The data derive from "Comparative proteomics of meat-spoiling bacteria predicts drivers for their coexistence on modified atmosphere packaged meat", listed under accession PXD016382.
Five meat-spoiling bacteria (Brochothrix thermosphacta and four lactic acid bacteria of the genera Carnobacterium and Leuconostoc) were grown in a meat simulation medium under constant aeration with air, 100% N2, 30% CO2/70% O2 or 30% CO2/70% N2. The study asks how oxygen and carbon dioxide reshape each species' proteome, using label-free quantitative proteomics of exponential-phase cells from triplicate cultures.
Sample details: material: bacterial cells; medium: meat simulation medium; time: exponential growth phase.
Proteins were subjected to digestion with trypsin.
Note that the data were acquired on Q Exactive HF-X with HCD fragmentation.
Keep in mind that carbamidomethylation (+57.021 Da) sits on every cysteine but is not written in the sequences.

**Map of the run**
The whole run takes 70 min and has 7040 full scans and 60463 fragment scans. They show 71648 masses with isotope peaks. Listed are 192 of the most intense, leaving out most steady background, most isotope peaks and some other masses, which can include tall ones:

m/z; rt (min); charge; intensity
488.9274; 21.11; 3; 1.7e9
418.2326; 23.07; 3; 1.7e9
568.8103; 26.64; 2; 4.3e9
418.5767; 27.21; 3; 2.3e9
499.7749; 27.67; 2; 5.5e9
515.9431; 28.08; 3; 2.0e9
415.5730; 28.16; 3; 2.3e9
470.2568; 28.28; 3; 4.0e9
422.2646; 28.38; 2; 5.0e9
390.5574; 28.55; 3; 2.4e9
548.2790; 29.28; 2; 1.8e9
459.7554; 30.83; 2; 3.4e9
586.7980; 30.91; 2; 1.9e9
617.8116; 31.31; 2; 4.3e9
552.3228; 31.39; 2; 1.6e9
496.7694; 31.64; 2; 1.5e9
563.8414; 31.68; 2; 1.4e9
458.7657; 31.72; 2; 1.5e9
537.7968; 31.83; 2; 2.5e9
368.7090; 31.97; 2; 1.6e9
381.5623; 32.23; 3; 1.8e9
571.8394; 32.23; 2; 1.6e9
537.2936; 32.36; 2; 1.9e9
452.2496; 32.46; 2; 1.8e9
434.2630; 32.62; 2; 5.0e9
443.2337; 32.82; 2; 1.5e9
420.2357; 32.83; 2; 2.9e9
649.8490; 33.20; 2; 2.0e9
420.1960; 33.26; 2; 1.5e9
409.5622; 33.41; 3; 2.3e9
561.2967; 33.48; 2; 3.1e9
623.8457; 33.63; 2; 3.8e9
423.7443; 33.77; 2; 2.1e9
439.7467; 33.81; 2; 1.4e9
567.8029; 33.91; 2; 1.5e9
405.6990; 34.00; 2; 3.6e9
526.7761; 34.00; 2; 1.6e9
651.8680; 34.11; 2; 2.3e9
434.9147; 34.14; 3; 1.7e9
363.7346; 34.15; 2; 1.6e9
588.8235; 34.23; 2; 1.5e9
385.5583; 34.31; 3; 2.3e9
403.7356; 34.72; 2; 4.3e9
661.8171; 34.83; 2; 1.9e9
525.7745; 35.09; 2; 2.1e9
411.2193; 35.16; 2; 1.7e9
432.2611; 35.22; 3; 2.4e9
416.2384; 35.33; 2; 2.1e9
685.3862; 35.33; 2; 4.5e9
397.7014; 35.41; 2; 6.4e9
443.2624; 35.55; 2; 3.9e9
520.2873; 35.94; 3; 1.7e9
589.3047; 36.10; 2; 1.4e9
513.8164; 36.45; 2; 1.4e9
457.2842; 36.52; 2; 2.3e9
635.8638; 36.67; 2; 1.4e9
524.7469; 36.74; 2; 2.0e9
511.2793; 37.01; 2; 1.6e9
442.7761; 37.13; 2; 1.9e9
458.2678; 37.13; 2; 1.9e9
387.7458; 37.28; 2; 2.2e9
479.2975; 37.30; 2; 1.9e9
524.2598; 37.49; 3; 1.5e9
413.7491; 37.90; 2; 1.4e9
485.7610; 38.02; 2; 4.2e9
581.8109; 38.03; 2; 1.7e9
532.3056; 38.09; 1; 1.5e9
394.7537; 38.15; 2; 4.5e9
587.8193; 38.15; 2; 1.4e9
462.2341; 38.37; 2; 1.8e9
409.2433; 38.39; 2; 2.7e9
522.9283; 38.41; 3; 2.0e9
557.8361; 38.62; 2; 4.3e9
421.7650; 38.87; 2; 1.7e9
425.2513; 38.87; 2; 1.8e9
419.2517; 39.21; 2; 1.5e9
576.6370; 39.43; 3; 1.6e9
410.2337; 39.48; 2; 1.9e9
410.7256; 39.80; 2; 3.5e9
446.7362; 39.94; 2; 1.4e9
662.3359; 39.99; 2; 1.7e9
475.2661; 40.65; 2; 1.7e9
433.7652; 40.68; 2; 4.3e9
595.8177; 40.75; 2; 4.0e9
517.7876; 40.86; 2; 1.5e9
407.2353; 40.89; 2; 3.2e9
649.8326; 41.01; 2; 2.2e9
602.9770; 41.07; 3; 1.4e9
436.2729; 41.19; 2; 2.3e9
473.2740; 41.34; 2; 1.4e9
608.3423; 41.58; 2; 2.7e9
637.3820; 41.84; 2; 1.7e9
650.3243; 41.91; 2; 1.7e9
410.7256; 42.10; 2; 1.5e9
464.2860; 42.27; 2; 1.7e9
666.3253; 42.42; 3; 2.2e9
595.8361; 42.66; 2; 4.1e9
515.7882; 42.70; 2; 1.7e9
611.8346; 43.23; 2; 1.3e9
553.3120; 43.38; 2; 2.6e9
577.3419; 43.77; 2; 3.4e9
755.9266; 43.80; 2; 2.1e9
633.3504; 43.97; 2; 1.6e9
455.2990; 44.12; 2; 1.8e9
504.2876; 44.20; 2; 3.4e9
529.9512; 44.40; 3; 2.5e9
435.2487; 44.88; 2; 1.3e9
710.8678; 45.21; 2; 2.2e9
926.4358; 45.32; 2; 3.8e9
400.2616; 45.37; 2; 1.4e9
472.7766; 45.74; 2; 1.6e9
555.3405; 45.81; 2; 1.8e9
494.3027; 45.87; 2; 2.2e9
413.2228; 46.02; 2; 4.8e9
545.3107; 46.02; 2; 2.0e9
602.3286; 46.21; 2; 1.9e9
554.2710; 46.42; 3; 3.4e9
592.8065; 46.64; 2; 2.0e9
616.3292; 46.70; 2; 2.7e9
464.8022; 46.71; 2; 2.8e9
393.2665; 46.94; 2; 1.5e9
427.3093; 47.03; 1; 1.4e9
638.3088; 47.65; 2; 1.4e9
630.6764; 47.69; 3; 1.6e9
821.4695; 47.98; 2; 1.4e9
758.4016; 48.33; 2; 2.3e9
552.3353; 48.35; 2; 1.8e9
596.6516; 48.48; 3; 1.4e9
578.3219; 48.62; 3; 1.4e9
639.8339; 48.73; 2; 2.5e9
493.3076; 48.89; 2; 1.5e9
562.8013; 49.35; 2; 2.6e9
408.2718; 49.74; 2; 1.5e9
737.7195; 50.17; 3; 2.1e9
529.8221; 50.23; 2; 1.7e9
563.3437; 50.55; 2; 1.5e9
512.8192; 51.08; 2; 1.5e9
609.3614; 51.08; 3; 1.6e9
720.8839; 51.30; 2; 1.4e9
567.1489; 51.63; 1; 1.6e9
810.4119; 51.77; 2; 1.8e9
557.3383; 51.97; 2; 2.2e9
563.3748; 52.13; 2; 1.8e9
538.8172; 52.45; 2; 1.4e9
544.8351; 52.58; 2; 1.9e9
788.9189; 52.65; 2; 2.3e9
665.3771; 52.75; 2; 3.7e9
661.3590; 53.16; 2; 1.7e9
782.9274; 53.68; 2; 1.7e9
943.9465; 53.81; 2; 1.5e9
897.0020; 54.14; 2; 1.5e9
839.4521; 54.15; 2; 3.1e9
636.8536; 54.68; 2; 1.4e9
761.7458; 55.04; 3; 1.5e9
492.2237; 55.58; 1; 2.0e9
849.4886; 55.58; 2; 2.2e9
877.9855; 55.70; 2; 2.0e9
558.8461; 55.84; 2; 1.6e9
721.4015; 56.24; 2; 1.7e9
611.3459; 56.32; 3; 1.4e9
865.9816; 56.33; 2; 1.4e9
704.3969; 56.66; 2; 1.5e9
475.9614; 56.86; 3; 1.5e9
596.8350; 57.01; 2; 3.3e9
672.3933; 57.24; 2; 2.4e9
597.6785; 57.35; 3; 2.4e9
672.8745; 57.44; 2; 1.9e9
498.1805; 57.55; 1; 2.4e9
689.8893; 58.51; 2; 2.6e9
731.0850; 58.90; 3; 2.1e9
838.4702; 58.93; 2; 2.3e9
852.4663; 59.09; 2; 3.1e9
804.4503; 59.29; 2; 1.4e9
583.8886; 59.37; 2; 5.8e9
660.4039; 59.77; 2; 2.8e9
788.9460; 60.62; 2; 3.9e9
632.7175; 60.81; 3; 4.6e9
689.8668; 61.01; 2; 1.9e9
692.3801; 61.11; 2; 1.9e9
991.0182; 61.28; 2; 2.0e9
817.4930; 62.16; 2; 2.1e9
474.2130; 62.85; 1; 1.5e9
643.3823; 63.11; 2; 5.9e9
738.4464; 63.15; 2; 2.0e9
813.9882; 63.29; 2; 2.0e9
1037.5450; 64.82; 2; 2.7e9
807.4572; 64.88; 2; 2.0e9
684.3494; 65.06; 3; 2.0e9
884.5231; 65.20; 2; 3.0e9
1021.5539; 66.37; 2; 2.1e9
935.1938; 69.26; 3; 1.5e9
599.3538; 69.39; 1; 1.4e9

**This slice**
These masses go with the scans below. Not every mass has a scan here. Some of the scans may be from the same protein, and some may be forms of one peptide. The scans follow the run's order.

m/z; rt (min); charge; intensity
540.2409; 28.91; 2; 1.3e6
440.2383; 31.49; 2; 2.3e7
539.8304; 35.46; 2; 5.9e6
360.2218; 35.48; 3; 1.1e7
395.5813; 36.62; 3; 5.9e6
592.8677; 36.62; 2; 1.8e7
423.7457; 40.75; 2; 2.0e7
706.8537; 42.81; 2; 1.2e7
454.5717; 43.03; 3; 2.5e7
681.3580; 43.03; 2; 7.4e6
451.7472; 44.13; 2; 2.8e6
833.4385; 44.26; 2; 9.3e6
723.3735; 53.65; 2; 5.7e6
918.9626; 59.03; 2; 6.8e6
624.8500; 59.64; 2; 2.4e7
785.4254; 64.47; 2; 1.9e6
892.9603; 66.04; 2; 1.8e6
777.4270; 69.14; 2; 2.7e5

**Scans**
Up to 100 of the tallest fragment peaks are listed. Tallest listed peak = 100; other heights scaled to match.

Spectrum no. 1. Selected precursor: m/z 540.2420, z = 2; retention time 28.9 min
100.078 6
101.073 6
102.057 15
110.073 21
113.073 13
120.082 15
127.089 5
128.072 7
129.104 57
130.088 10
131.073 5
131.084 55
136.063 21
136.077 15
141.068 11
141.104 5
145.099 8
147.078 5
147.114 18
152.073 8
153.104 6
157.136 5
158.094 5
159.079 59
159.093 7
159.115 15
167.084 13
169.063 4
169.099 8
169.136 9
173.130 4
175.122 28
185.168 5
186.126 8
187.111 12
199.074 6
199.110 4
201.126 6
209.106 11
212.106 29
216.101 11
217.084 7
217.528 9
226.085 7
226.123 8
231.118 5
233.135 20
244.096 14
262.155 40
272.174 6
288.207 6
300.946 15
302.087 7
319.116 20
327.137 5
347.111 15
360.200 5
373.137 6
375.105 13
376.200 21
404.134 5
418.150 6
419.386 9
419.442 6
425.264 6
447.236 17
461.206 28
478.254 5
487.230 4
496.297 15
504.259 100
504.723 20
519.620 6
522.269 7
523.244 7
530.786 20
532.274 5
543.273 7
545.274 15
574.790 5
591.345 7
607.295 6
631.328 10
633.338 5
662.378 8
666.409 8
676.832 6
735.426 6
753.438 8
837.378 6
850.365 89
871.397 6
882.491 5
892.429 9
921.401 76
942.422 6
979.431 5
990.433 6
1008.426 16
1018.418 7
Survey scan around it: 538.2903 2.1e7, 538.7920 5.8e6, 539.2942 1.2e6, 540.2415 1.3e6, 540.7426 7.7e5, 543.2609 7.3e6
Sequence: unassigned

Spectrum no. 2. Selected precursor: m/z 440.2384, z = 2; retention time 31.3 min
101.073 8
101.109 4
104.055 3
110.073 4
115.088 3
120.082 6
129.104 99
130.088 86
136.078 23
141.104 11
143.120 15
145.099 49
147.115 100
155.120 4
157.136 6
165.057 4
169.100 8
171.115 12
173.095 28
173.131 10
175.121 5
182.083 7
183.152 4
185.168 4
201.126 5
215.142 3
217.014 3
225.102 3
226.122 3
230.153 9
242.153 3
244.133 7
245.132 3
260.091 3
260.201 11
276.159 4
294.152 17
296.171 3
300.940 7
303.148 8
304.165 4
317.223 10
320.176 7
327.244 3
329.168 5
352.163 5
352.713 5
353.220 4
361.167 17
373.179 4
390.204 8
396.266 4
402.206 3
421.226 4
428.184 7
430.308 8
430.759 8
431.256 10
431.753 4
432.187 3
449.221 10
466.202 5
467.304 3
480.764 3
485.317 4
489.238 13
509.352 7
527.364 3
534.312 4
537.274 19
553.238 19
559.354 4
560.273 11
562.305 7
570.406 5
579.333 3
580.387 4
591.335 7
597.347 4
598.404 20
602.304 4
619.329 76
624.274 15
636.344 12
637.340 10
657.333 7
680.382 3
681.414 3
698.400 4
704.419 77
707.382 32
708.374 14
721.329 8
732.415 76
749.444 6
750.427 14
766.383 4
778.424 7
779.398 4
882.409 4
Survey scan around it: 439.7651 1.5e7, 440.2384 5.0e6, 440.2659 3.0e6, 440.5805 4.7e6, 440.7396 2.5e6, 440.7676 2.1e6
Sequence: TAAVFNEK, high, 99%
Protein: isochorismate synthase (BTBSAS_240019, A0A2X0QK95)
Matched peaks:
- 101.109: imm(K)
- 120.082: imm(F)
- 129.104: y1-H2O+
- 130.088: y1-NH3+
- 145.099: a2+
- 147.115: y1+
- 173.095: b2+
- 226.122: b3-H2O+
- 242.153: int AAV
- 244.133: b3+
- 276.159: y2+
- 373.179: y3-NH3+
- 390.204: y3+
- 537.274: y4+
- 636.344: y5+
- 707.382: y6+
- 778.424: y7+
Looks chimeric with: YRELGLK, charge 2, m/z 439.77; its peaks: y2+ 260.201, y3+ 317.223, b2+ 320.176, y4+ 430.308, b3+ 449.221, y5+ 559.354, b4+ 562.305, b5+ 619.329, b6+ 732.415

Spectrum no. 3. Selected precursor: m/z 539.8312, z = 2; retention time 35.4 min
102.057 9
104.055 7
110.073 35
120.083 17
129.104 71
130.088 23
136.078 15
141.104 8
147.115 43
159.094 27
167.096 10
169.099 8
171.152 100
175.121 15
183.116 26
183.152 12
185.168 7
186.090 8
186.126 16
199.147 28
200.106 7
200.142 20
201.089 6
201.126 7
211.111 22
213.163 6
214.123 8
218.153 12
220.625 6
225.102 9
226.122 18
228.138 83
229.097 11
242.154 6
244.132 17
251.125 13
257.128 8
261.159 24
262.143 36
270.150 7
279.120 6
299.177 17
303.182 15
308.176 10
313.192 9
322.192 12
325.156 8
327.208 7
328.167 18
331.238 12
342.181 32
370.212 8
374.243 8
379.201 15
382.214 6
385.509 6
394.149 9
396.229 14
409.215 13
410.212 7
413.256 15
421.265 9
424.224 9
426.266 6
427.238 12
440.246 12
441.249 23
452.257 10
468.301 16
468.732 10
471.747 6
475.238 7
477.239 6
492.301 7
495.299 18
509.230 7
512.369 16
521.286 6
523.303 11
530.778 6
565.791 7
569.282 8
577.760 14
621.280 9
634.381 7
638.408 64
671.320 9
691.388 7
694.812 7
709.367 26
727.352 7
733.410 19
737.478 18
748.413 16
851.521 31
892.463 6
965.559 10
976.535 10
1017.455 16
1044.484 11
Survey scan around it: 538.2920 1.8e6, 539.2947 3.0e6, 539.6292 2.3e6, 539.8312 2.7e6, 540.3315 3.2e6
Sequence: LNNVVAHLAK, high, 99%
Protein: UDP-N-acetylmuramoyl-tripeptide--D-alanyl-D-alanine ligase (murF, A0A291C1D6)
Matched peaks:
- 110.073: imm(H)
- 129.104: y1-H2O+
- 130.088: y1-NH3+
- 147.115: y1+
- 200.142: a2+
- 201.126: y2-NH3+
- 211.111: b2-NH3+
- 218.153: y2+
- 228.138: b2+
- 308.176: int VAH
- 313.192: int NVV
- 322.192: int AHL
- 325.156: b3-NH3+
- 328.167: int NNV
- 331.238: y3+
- 342.181: b3+
- 413.256: a4+
- 421.265: int VAHL
- 424.224: b4-NH3+
- 426.266: y8++
- 427.238: int NNVV
- 441.249: b4+
- 468.301: y4+
- 523.303: b5-NH3+
- 638.408: y6+
- 737.478: y7+
- 748.413: b7+
- 851.521: y8+
- 965.559: y9+

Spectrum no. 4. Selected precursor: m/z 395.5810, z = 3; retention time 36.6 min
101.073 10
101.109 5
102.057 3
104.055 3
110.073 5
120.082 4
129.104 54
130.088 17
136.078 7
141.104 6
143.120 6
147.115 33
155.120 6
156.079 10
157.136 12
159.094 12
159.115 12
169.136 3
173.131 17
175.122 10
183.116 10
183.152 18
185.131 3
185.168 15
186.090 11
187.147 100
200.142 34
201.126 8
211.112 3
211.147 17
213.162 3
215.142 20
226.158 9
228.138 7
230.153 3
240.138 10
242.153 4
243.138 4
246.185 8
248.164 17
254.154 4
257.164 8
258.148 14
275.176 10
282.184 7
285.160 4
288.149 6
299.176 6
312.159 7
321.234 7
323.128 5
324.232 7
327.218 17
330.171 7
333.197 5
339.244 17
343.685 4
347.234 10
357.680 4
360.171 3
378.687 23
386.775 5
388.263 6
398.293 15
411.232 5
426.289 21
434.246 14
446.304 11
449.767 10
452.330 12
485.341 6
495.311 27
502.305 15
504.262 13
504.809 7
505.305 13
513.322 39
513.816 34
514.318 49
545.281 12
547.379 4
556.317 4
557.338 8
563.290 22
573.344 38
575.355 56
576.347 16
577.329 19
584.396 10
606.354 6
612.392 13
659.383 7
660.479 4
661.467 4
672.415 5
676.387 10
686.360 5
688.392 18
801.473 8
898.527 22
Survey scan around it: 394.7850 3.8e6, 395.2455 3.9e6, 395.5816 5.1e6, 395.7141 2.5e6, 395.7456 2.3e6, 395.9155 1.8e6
Sequence: RLGVSVANIQK, high, 99%
Protein: UDP-N-acetylmuramoyl-tripeptide--D-alanyl-D-alanine ligase (murF, A0A291C1D6)
Matched peaks:
- 101.073: imm(Q)
- 101.109: imm(K)
- 129.104: y1-H2O+
- 130.088: y1-NH3+
- 147.115: y1+
- 257.164: b5++
- 258.148: y2-NH3+
- 275.176: y2+
- 285.160: int VAN
- 299.176: int ANI
- 327.218: b3+
- 388.263: y3+
- 398.293: a4+
- 426.289: b4+
- 495.311: b5-H2O+
- 502.305: y4+
- 513.322: b5+
- 556.317: y5-NH3+
- 573.344: y5+
- 584.396: a6+
- 612.392: b6+
- 672.415: y6+

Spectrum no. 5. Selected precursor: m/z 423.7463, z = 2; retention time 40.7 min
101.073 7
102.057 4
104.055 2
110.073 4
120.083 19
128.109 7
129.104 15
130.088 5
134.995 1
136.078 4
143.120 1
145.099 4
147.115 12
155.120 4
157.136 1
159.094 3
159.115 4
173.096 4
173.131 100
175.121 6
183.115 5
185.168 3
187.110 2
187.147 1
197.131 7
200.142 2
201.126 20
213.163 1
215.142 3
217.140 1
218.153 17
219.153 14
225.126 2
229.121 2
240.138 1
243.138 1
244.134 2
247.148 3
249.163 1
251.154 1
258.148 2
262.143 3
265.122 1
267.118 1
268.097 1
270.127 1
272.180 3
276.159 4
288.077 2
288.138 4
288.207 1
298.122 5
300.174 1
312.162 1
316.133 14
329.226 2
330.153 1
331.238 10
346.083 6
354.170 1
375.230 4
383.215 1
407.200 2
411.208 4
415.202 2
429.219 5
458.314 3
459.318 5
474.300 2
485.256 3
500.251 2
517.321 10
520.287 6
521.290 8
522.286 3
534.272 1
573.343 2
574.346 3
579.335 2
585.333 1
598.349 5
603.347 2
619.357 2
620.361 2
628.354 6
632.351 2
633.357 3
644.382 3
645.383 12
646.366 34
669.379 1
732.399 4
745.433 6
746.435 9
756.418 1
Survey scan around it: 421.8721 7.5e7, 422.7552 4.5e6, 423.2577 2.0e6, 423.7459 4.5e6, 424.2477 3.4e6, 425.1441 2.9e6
Sequence: TVEWIAK, high, 99%
Protein: isochorismate synthase (BTBSAS_240019, A0A2X0QK95)
Matched peaks:
- 102.057: imm(E)
- 129.104: y1-H2O+
- 130.088: y1-NH3+
- 147.115: y1+
- 159.094: imm(W)
- 173.131: a2+
- 183.115: b2-H2O+
- 200.142: y2-H2O+
- 201.126: b2+
- 218.153: y2+
- 229.121: int VE
- 272.180: int WI-CO
- 288.138: int EW-CO
- 298.122: int EW-H2O
- 300.174: int WI
- 312.162: b3-H2O+
- 316.133: int EW
- 331.238: y3+
- 411.208: int EWI-H2O
- 415.202: int VEW
- 429.219: int EWI
- 517.321: y4+
- 628.354: y5-H2O+
- 646.366: y5+
- 745.433: y6+

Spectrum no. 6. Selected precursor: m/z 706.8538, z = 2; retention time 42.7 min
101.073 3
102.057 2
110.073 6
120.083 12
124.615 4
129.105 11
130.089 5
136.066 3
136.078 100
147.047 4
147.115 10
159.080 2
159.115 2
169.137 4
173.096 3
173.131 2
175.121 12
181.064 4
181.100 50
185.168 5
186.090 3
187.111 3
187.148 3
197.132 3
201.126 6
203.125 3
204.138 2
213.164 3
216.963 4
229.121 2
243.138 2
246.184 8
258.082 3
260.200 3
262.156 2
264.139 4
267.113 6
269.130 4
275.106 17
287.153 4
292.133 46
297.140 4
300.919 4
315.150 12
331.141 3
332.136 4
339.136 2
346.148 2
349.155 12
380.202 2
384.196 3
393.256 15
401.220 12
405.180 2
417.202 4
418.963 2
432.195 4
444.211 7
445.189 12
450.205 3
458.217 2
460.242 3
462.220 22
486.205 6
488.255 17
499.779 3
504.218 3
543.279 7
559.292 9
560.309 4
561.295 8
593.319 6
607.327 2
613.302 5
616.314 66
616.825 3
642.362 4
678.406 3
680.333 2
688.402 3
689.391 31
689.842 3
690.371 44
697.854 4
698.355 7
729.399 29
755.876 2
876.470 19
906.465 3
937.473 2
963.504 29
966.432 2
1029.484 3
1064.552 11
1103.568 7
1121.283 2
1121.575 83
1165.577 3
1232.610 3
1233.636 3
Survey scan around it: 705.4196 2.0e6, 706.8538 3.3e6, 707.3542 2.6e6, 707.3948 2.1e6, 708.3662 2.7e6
Sequence: YQGTSFLGASPER, high, 99%
Protein: isochorismate synthase (BTBSAS_240019, A0A2X0QK95)
Matched peaks:
- 101.073: imm(Q)
- 102.057: imm(E)
- 120.083: imm(F)
- 136.078: imm(Y)
- 159.080: int GT
- 175.121: y1+
- 186.090: int QG
- 264.139: a2+
- 275.106: b2-NH3+
- 292.133: b2+
- 331.141: b3-H2O+
- 349.155: b3+
- 384.196: y3-NH3+
- 401.220: y3+
- 432.195: b4-H2O+
- 450.205: b4+
- 488.255: y4+
- 559.292: y5+
- 561.295: y11++
- 616.314: y6+
- 697.854: parent-H2O++
- 698.355: parent-H2O++ iso1
- 729.399: y7+
- 876.470: y8+
- 963.504: y9+
- 1064.552: y10+
- 1103.568: y11-H2O+
- 1121.575: y11+
- 1232.610: y12-NH3+

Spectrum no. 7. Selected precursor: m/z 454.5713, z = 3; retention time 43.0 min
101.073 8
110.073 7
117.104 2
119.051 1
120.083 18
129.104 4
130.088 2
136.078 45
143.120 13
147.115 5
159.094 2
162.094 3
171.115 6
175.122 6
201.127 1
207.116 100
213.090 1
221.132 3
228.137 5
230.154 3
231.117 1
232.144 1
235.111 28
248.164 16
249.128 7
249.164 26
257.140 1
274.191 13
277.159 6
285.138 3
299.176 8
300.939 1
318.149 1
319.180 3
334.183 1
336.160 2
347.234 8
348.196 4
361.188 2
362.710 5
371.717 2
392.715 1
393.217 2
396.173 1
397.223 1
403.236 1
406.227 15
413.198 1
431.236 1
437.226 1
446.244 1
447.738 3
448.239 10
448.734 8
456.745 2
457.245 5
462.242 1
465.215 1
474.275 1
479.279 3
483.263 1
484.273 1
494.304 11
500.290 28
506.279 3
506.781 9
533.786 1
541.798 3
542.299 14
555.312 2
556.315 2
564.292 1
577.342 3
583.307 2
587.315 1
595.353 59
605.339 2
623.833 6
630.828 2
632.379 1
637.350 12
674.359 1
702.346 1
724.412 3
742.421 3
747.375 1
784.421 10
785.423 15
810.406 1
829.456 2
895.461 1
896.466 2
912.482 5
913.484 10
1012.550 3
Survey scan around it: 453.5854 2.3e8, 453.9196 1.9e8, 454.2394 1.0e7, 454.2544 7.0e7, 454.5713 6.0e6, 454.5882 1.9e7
Sequence: TSDRLEWIEGR, fairly high, 90%
Protein: UDP-N-acetylmuramoyl-tripeptide--D-alanyl-D-alanine ligase (murF, A0A291C1D6)
Matched peaks:
- 159.094: imm(W)
- 175.122: y1+
- 232.144: y2+
- 361.188: y3+
- 457.245: y4-NH3+
- 474.275: y4+
- 587.315: y9++
- 630.828: y10++
- 674.359: a6+
- 702.346: b6+

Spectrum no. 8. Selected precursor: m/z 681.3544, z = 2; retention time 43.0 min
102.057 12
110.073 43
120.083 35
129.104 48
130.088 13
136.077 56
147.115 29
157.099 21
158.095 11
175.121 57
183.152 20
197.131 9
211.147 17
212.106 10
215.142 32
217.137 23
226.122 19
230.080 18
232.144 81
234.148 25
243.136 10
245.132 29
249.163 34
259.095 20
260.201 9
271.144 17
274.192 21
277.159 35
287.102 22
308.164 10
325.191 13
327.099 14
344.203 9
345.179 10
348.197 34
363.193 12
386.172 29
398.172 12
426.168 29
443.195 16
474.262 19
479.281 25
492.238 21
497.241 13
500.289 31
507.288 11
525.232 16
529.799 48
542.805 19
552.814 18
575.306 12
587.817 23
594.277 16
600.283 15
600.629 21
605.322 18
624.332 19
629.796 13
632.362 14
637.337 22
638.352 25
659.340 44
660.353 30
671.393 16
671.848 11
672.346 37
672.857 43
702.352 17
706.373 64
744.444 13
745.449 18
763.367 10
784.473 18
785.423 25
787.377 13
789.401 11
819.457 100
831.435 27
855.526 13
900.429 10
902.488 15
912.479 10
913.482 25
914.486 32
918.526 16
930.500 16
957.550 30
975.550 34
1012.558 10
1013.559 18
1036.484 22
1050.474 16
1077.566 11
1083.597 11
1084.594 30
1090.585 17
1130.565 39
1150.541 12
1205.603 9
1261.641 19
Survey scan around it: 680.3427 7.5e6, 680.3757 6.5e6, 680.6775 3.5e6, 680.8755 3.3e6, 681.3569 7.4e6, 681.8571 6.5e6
Same neutral mass as scan 7, at another charge and at about the same time. The peaks in common include scan 7's b6+, y1+ and y2+.
Sequence: TSDRLEWIEGR, high, 99%
Protein: UDP-N-acetylmuramoyl-tripeptide--D-alanyl-D-alanine ligase (murF, A0A291C1D6)
Matched peaks:
- 102.057: imm(E)
- 158.095: y1-NH3+
- 175.121: y1+
- 232.144: y2+
- 443.195: b4-NH3+
- 529.799: y8++
- 660.353: y5+
- 672.346: parent-H2O++
- 702.352: b6+
- 789.401: y6+
- 902.488: y7+
- 1130.565: b9+

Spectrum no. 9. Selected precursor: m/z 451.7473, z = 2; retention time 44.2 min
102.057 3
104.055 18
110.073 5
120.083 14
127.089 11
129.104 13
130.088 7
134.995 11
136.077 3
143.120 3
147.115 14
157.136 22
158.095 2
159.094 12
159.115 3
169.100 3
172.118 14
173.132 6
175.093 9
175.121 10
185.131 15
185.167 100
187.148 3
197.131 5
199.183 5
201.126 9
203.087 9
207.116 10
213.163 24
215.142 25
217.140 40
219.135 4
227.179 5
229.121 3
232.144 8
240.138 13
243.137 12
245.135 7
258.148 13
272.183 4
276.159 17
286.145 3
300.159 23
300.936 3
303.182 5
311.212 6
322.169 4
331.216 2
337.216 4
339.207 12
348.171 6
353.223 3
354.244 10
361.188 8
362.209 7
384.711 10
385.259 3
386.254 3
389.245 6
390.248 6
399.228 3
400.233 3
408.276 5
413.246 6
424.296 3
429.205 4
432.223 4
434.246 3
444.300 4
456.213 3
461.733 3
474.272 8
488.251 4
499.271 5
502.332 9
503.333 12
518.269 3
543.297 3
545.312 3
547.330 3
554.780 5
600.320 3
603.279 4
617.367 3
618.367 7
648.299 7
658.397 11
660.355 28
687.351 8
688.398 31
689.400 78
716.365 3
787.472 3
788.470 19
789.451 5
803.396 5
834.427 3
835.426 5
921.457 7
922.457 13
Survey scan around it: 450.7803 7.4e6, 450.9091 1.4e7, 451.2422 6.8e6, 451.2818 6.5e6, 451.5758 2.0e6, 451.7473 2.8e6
Relative to scan 7, the neutral mass is about 459.21 Da lighter. The peaks in common include scan 7's y1+, y2+, y3+ and y4+. Moved by the same mass: that scan's b6+ to 243.137 (b2+ here).
Sequence: LEWIEGR, fairly high, 90%
Protein: UDP-N-acetylmuramoyl-tripeptide--D-alanyl-D-alanine ligase (murF, A0A291C1D6)
Matched peaks:
- 102.057: imm(E)
- 158.095: y1-NH3+
- 159.094: imm(W)
- 175.121: y1+
- 215.142: a2+
- 232.144: y2+
- 243.137: b2+
- 322.169: y5-NH3++
- 361.188: y3+
- 474.272: y4+
- 660.355: y5+
Looks chimeric with: IAMLSFSTHGSAK, charge 3, m/z 450.57; its peaks: y1+ 147.115, b2+ 185.131, y4+ 362.209, y5+ 499.271, y6+ 600.320, y7+ 687.351, y8+ 834.427, y9+ 921.457

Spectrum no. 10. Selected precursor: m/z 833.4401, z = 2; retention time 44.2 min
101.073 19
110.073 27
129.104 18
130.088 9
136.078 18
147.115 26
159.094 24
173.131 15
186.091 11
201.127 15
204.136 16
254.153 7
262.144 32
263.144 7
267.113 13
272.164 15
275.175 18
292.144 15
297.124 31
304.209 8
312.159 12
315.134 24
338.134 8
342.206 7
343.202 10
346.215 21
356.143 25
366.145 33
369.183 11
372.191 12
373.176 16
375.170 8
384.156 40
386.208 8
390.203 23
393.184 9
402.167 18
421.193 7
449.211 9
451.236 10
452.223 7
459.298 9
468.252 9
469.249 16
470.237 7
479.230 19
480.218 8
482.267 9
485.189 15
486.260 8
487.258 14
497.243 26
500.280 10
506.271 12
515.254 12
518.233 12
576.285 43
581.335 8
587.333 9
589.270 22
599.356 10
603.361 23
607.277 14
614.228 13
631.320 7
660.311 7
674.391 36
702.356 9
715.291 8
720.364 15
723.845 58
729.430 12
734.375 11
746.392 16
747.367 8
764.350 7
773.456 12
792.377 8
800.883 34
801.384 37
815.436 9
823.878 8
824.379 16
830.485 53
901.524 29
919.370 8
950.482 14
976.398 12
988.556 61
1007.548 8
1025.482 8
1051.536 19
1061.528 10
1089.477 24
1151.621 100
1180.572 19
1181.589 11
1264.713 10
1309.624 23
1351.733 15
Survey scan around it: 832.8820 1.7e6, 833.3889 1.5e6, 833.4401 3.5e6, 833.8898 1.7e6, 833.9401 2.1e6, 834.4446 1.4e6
Sequence: EGQSIYSAGVAGSIAAGK, high, 99%
Protein: isochorismate synthase (BTBSAS_240019, A0A2X0QK95)
Matched peaks:
- 101.073: imm(Q)
- 129.104: y1-H2O+
- 130.088: y1-NH3+
- 136.078: imm(Y)
- 147.115: y1+
- 204.136: y2+
- 254.153: int SIA-H2O
- 272.164: int SIA
- 275.175: y3+
- 297.124: b3-H2O+
- 315.134: b3+
- 343.202: int SIAA
- 346.215: y4+
- 384.156: b4-H2O+
- 386.208: int GQSI
- 402.167: b4+
- 459.298: y5+
- 487.258: a5+
- 497.243: b5-H2O+
- 515.254: b5+
- 603.361: y7+
- 660.311: b6-H2O+
- 674.391: y8+
- 773.456: y9+
- 830.485: y10+
- 901.524: y11+
- 988.556: y12+
- 1151.621: y13+
- 1264.713: y14+
- 1351.733: y15+
Looks chimeric with: M(+15.99)AHEETGFGIWQDK, charge 2, m/z 832.89; its peaks: y2+ 262.144, b3+ 356.143, y3+ 390.203, b4+ 485.189, y4+ 576.285, b5+ 614.228, y6+ 746.392, b8+ 919.370, y8+ 950.482, b9+ 976.398, y9+ 1051.536, b10+ 1089.477, y10+ 1180.572, y11+ 1309.624

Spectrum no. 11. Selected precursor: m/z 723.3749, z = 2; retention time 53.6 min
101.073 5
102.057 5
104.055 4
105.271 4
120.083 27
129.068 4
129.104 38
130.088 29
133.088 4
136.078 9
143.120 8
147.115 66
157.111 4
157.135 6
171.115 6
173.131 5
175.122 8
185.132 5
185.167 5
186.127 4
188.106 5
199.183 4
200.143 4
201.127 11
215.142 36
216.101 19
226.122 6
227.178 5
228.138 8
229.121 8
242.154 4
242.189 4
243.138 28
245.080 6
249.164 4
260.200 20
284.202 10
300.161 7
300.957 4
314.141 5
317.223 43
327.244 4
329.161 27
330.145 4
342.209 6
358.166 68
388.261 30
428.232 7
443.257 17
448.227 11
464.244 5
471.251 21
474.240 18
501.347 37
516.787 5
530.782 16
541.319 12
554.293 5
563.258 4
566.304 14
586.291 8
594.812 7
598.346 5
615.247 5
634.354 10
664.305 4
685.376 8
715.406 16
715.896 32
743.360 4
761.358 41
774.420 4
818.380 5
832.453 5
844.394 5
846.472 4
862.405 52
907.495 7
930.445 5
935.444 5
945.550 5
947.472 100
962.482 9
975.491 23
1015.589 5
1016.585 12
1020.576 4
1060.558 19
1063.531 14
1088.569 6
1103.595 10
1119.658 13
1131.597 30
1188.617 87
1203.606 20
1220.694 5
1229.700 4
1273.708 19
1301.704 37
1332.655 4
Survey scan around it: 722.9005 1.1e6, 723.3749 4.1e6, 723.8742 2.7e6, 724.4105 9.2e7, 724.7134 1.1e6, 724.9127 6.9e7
Sequence: IEDLITPTDWDK, high, 99%
Protein: isochorismate synthase (BTBSAS_240019, A0A2X0QK95)
Matched peaks:
- 102.057: imm(E)
- 129.104: y1-H2O+
- 130.088: y1-NH3+
- 147.115: y1+
- 215.142: a2+
- 243.138: b2+
- 300.161: int TPT
- 314.141: int PTD
- 342.209: int DLI
- 358.166: b3+
- 443.257: a4+
- 448.227: y3+
- 471.251: b4+
- 563.258: y4+
- 615.247: int PTDWD
- 664.305: y5+
- 761.358: y6+
- 844.394: y7-H2O+
- 862.405: y7+
- 975.491: y8+
- 1088.569: y9+
- 1203.606: y10+
- 1332.655: y11+

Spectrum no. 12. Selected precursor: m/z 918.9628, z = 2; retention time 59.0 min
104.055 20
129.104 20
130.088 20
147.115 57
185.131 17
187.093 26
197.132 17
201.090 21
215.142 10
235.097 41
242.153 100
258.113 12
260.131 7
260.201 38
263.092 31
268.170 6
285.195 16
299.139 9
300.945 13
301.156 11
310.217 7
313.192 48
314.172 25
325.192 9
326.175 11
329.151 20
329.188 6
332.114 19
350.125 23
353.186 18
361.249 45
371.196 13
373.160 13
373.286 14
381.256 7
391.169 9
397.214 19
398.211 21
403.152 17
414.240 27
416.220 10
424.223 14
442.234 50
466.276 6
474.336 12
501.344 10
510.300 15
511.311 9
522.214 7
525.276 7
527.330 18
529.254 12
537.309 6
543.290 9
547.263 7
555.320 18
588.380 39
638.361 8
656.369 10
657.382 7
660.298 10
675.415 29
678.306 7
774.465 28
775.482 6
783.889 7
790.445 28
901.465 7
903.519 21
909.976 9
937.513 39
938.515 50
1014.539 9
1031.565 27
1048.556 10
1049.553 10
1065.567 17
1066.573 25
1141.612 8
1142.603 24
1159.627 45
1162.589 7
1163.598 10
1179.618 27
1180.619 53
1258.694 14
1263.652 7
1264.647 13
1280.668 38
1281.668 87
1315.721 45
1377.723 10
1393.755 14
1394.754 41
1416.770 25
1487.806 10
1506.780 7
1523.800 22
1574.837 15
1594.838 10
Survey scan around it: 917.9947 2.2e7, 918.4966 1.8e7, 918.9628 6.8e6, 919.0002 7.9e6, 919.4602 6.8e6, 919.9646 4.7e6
Sequence: MMSATGVQQEWSQLLK, high, 99%
Protein: isochorismate synthase (BTBSAS_240019, A0A2X0QK95)
Matched peaks:
- 104.055: imm(M)
- 129.104: y1-H2O+
- 130.088: y1-NH3+
- 147.115: y1+
- 235.097: a2+
- 260.201: y2+
- 263.092: b2+
- 329.188: int SQL
- 332.114: b3-H2O+
- 350.125: b3+
- 373.286: y3+
- 391.169: int MSAT
- 403.152: b4-H2O+
- 501.344: y4+
- 522.214: b5+
- 588.380: y5+
- 660.298: b7-H2O+
- 678.306: b7+
- 774.465: y6+
- 1014.539: y8-NH3+
- 1031.565: y8+
- 1141.612: y9-H2O+
- 1142.603: y9-NH3+
- 1159.627: y9+
- 1258.694: y10+
- 1315.721: y11+
- 1416.770: y12+
- 1487.806: y13+
- 1574.837: y14+
Looks chimeric with: GALAELTNQFDSNLTIK, charge 2, m/z 917.99; its peaks: b3+ 242.153, b4+ 313.192, y3+ 361.249, b5+ 442.234, y4+ 474.336, b6+ 555.320, b7+ 656.369, y6+ 675.415, y7+ 790.445, y8+ 937.513, y9+ 1065.567, y10+ 1179.618, y11+ 1280.668, y12+ 1393.755

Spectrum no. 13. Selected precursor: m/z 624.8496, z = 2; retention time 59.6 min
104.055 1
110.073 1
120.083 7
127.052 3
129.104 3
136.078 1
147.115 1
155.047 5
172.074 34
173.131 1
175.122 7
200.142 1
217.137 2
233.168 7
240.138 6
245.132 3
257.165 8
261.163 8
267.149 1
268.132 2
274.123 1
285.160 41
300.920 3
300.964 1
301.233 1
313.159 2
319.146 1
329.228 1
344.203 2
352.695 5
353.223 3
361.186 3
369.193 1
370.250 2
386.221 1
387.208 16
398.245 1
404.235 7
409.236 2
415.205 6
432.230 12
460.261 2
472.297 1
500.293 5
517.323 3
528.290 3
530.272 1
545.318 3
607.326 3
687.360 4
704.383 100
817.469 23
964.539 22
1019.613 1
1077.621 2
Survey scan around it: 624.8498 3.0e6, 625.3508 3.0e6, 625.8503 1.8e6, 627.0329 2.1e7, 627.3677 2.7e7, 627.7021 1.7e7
Sequence: GNLFIPFVGER, high, 99%
Protein: UDP-N-acetylmuramoyl-tripeptide--D-alanyl-D-alanine ligase (murF, A0A291C1D6)
Matched peaks:
- 120.083: imm(F)
- 155.047: b2-NH3+
- 172.074: b2+
- 175.122: y1+
- 217.137: int PF-CO
- 233.168: int LF-CO
- 245.132: int PF
- 257.165: a3+
- 261.163: int LF
- 267.149: b3-H2O+
- 268.132: b3-NH3+
- 285.160: b3+
- 344.203: int PFV
- 352.695: y6++
- 361.186: y3+
- 404.235: a4+
- 409.236: y7++
- 415.205: b4-NH3+
- 432.230: b4+
- 460.261: y4+
- 517.323: a5+
- 528.290: b5-NH3+
- 530.272: int PFVGE
- 545.318: b5+
- 607.326: y5+
- 687.360: y6-NH3+
- 704.383: y6+
- 817.469: y7+
- 964.539: y8+
- 1077.621: y9+

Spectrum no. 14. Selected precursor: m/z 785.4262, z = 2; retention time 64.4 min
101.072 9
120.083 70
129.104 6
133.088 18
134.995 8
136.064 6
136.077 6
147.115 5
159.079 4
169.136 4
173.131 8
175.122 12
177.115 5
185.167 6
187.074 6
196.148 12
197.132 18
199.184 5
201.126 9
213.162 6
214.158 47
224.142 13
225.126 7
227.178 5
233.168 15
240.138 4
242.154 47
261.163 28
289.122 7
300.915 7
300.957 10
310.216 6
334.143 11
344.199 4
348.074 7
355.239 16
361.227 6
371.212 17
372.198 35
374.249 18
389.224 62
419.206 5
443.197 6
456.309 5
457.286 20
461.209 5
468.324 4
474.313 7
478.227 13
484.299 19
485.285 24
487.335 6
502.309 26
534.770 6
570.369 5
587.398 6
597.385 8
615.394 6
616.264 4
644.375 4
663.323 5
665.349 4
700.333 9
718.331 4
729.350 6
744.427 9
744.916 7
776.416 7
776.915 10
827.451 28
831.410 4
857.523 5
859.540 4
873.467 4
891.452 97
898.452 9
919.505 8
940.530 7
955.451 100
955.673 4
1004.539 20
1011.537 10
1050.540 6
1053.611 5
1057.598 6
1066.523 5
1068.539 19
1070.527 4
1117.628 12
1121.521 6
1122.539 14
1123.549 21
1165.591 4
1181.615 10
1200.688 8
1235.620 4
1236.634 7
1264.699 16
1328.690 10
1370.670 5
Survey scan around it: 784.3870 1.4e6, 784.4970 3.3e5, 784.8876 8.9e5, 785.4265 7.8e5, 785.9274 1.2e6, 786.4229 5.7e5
Sequence: QLFLLPELM(+15.99)FM(+15.99)R, high, 99%
Protein: isochorismate synthase (BTBSAS_240019, A0A2X0QK95)
Matched peaks:
- 101.072: a1+
- 120.083: imm(F)
- 175.122: y1+
- 199.184: int LL-CO
- 214.158: a2+
- 224.142: b2-H2O+
- 225.126: b2-NH3+
- 227.178: int LL
- 233.168: int LF-CO
- 242.154: b2+
- 261.163: int LF
- 361.227: a3+
- 371.212: b3-H2O+
- 372.198: b3-NH3+
- 374.249: int LFL
- 389.224: b3+
- 474.313: a4+
- 478.227: y7++
- 484.299: b4-H2O+
- 485.285: b4-NH3+
- 487.335: int LFLL
- 502.309: b4+
- 534.770: y8++
- 587.398: a5+
- 597.385: b5-H2O+
- 615.394: b5+
- 616.264: y4+
- 665.349: y5-CH4SO+
- 729.350: y5+
- 776.416: parent-H2O++
- 776.915: parent-NH3++
- 891.452: y7-CH4SO+
- 955.451: y7+
- 1004.539: y8-CH4SO+
- 1068.539: y8+
- 1117.628: y9-CH4SO+
- 1181.615: y9+
- 1264.699: y10-CH4SO+
- 1328.690: y10+

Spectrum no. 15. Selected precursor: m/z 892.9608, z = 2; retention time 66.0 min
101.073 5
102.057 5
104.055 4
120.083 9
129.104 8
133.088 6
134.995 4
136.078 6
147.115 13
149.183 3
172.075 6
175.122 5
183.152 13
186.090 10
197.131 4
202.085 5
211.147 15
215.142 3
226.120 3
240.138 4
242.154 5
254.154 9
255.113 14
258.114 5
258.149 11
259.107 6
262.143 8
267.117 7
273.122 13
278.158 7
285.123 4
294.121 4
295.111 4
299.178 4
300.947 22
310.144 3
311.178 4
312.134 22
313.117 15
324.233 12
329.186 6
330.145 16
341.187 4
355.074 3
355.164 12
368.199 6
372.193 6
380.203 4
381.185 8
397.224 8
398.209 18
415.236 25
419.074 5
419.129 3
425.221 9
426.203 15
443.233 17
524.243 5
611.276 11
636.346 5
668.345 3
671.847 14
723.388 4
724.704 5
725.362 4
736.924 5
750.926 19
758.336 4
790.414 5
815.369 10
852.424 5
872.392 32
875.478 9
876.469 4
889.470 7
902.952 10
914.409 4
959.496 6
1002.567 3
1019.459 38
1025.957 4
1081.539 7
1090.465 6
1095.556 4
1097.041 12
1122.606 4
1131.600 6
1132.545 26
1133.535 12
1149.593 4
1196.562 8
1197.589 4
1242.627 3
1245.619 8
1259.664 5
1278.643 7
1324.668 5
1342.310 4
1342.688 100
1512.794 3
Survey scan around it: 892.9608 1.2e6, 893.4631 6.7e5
Sequence: ANSGLPLLFGGFSFDDK, high, 98%
Protein: isochorismate synthase (BTBSAS_240019, A0A2X0QK95)
Matched peaks:
- 120.083: imm(F)
- 129.104: y1-H2O+
- 147.115: y1+
- 183.152: int LP-CO
- 186.090: b2+
- 202.085: int NS
- 211.147: int LP
- 240.138: int SGL-H2O
- 255.113: b3-H2O+
- 258.149: int SGL
- 259.107: int NSG
- 262.143: y2+
- 273.122: b3+
- 312.134: b4-H2O+
- 313.117: b4-NH3+
- 324.233: int LPL
- 330.145: b4+
- 372.193: int NSGL
- 415.236: a5+
- 425.221: b5-H2O+
- 426.203: b5-NH3+
- 443.233: b5+
- 524.243: y4+
- 611.276: y5+
- 636.346: b7-NH3+
- 671.847: y12++
- 815.369: y7+
- 872.392: y8+
- 1019.459: y9+
- 1132.545: y10+
- 1324.668: y12-H2O+
- 1342.688: y12+
- 1512.794: y14+

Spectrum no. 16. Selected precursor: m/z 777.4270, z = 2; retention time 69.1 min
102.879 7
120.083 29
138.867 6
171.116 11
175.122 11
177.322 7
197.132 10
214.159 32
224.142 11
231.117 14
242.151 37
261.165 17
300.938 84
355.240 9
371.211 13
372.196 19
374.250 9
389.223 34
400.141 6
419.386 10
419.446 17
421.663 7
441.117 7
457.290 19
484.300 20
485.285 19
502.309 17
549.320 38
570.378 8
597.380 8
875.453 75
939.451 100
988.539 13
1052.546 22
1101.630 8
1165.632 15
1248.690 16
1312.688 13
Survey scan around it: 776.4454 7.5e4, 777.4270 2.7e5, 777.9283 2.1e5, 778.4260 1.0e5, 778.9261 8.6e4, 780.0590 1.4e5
Against scan 14, this peptide measures about 16.00 Da lighter. Recurring here: that scan's b2+, b3+, b4+ and y1+. Moved by the same mass: that scan's y7+ to 939.451, y8+ to 1052.546, y9+ to 1165.632, y10+ to 1312.688.
Sequence: QLFLLPELM(+15.99)FMR, medium, 65%; or QLFLLPELMFM(+15.99)R, very low, 35%
Positional isomers that this scan does not fully resolve.
Protein: isochorismate synthase (BTBSAS_240019, A0A2X0QK95)
Matched peaks (best match):
- 120.083: imm(F)
- 175.122: y1+
- 214.159: a2+
- 224.142: b2-H2O+
- 242.151: b2+
- 261.165: int LF
- 371.211: b3-H2O+
- 372.196: b3-NH3+
- 374.250: int LFL
- 389.223: b3+
- 484.300: b4-H2O+
- 485.285: b4-NH3+
- 502.309: b4+
- 597.380: b5-H2O+
- 875.453: y7-CH4SO+
- 939.451: y7+
- 988.539: y8-CH4SO+
- 1052.546: y8+
- 1101.630: b9+
- 1165.632: y9+
- 1248.690: b10+
- 1312.688: y10+

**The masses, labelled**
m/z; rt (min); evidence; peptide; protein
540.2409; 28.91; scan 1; unassigned; -
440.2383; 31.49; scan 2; TAAVFNEK; isochorismate synthase (A0A2X0QK95)
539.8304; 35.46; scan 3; LNNVVAHLAK; murF
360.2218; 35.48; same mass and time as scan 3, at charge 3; LNNVVAHLAK; murF
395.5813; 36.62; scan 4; RLGVSVANIQK; murF
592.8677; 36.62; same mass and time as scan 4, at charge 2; RLGVSVANIQK; murF
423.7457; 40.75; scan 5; TVEWIAK; isochorismate synthase (A0A2X0QK95)
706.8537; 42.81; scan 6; YQGTSFLGASPER; isochorismate synthase (A0A2X0QK95)
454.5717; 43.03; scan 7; TSDRLEWIEGR; murF
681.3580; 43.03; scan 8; TSDRLEWIEGR; murF
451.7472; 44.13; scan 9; LEWIEGR; murF
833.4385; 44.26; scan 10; EGQSIYSAGVAGSIAAGK; isochorismate synthase (A0A2X0QK95)
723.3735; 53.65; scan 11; IEDLITPTDWDK; isochorismate synthase (A0A2X0QK95)
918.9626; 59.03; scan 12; MMSATGVQQEWSQLLK; isochorismate synthase (A0A2X0QK95)
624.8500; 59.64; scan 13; GNLFIPFVGER; murF
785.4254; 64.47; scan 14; QLFLLPELM(+15.99)FM(+15.99)R; isochorismate synthase (A0A2X0QK95)
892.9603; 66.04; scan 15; ANSGLPLLFGGFSFDDK; isochorismate synthase (A0A2X0QK95)
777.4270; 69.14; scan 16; QLFLLPELM(+15.99)FMR (site uncertain); isochorismate synthase (A0A2X0QK95)

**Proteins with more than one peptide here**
- Scans 2, 5, 6, 10, 11, 12, 14, 15 and 16: 8 peptides of isochorismate synthase (BTBSAS_240019, A0A2X0QK95). These scans cover residues 88-111, 121-137, 151-162, 214-225, 279-291, 296-313 and 405-411 of its 491 residues.
- Scans 3, 4, 7, 8, 9 and 13: 5 peptides of UDP-N-acetylmuramoyl-tripeptide--D-alanyl-D-alanine ligase (murF, A0A291C1D6). These scans cover residues 37-47, 295-305, 313-323 and 444-453 of its 453 residues.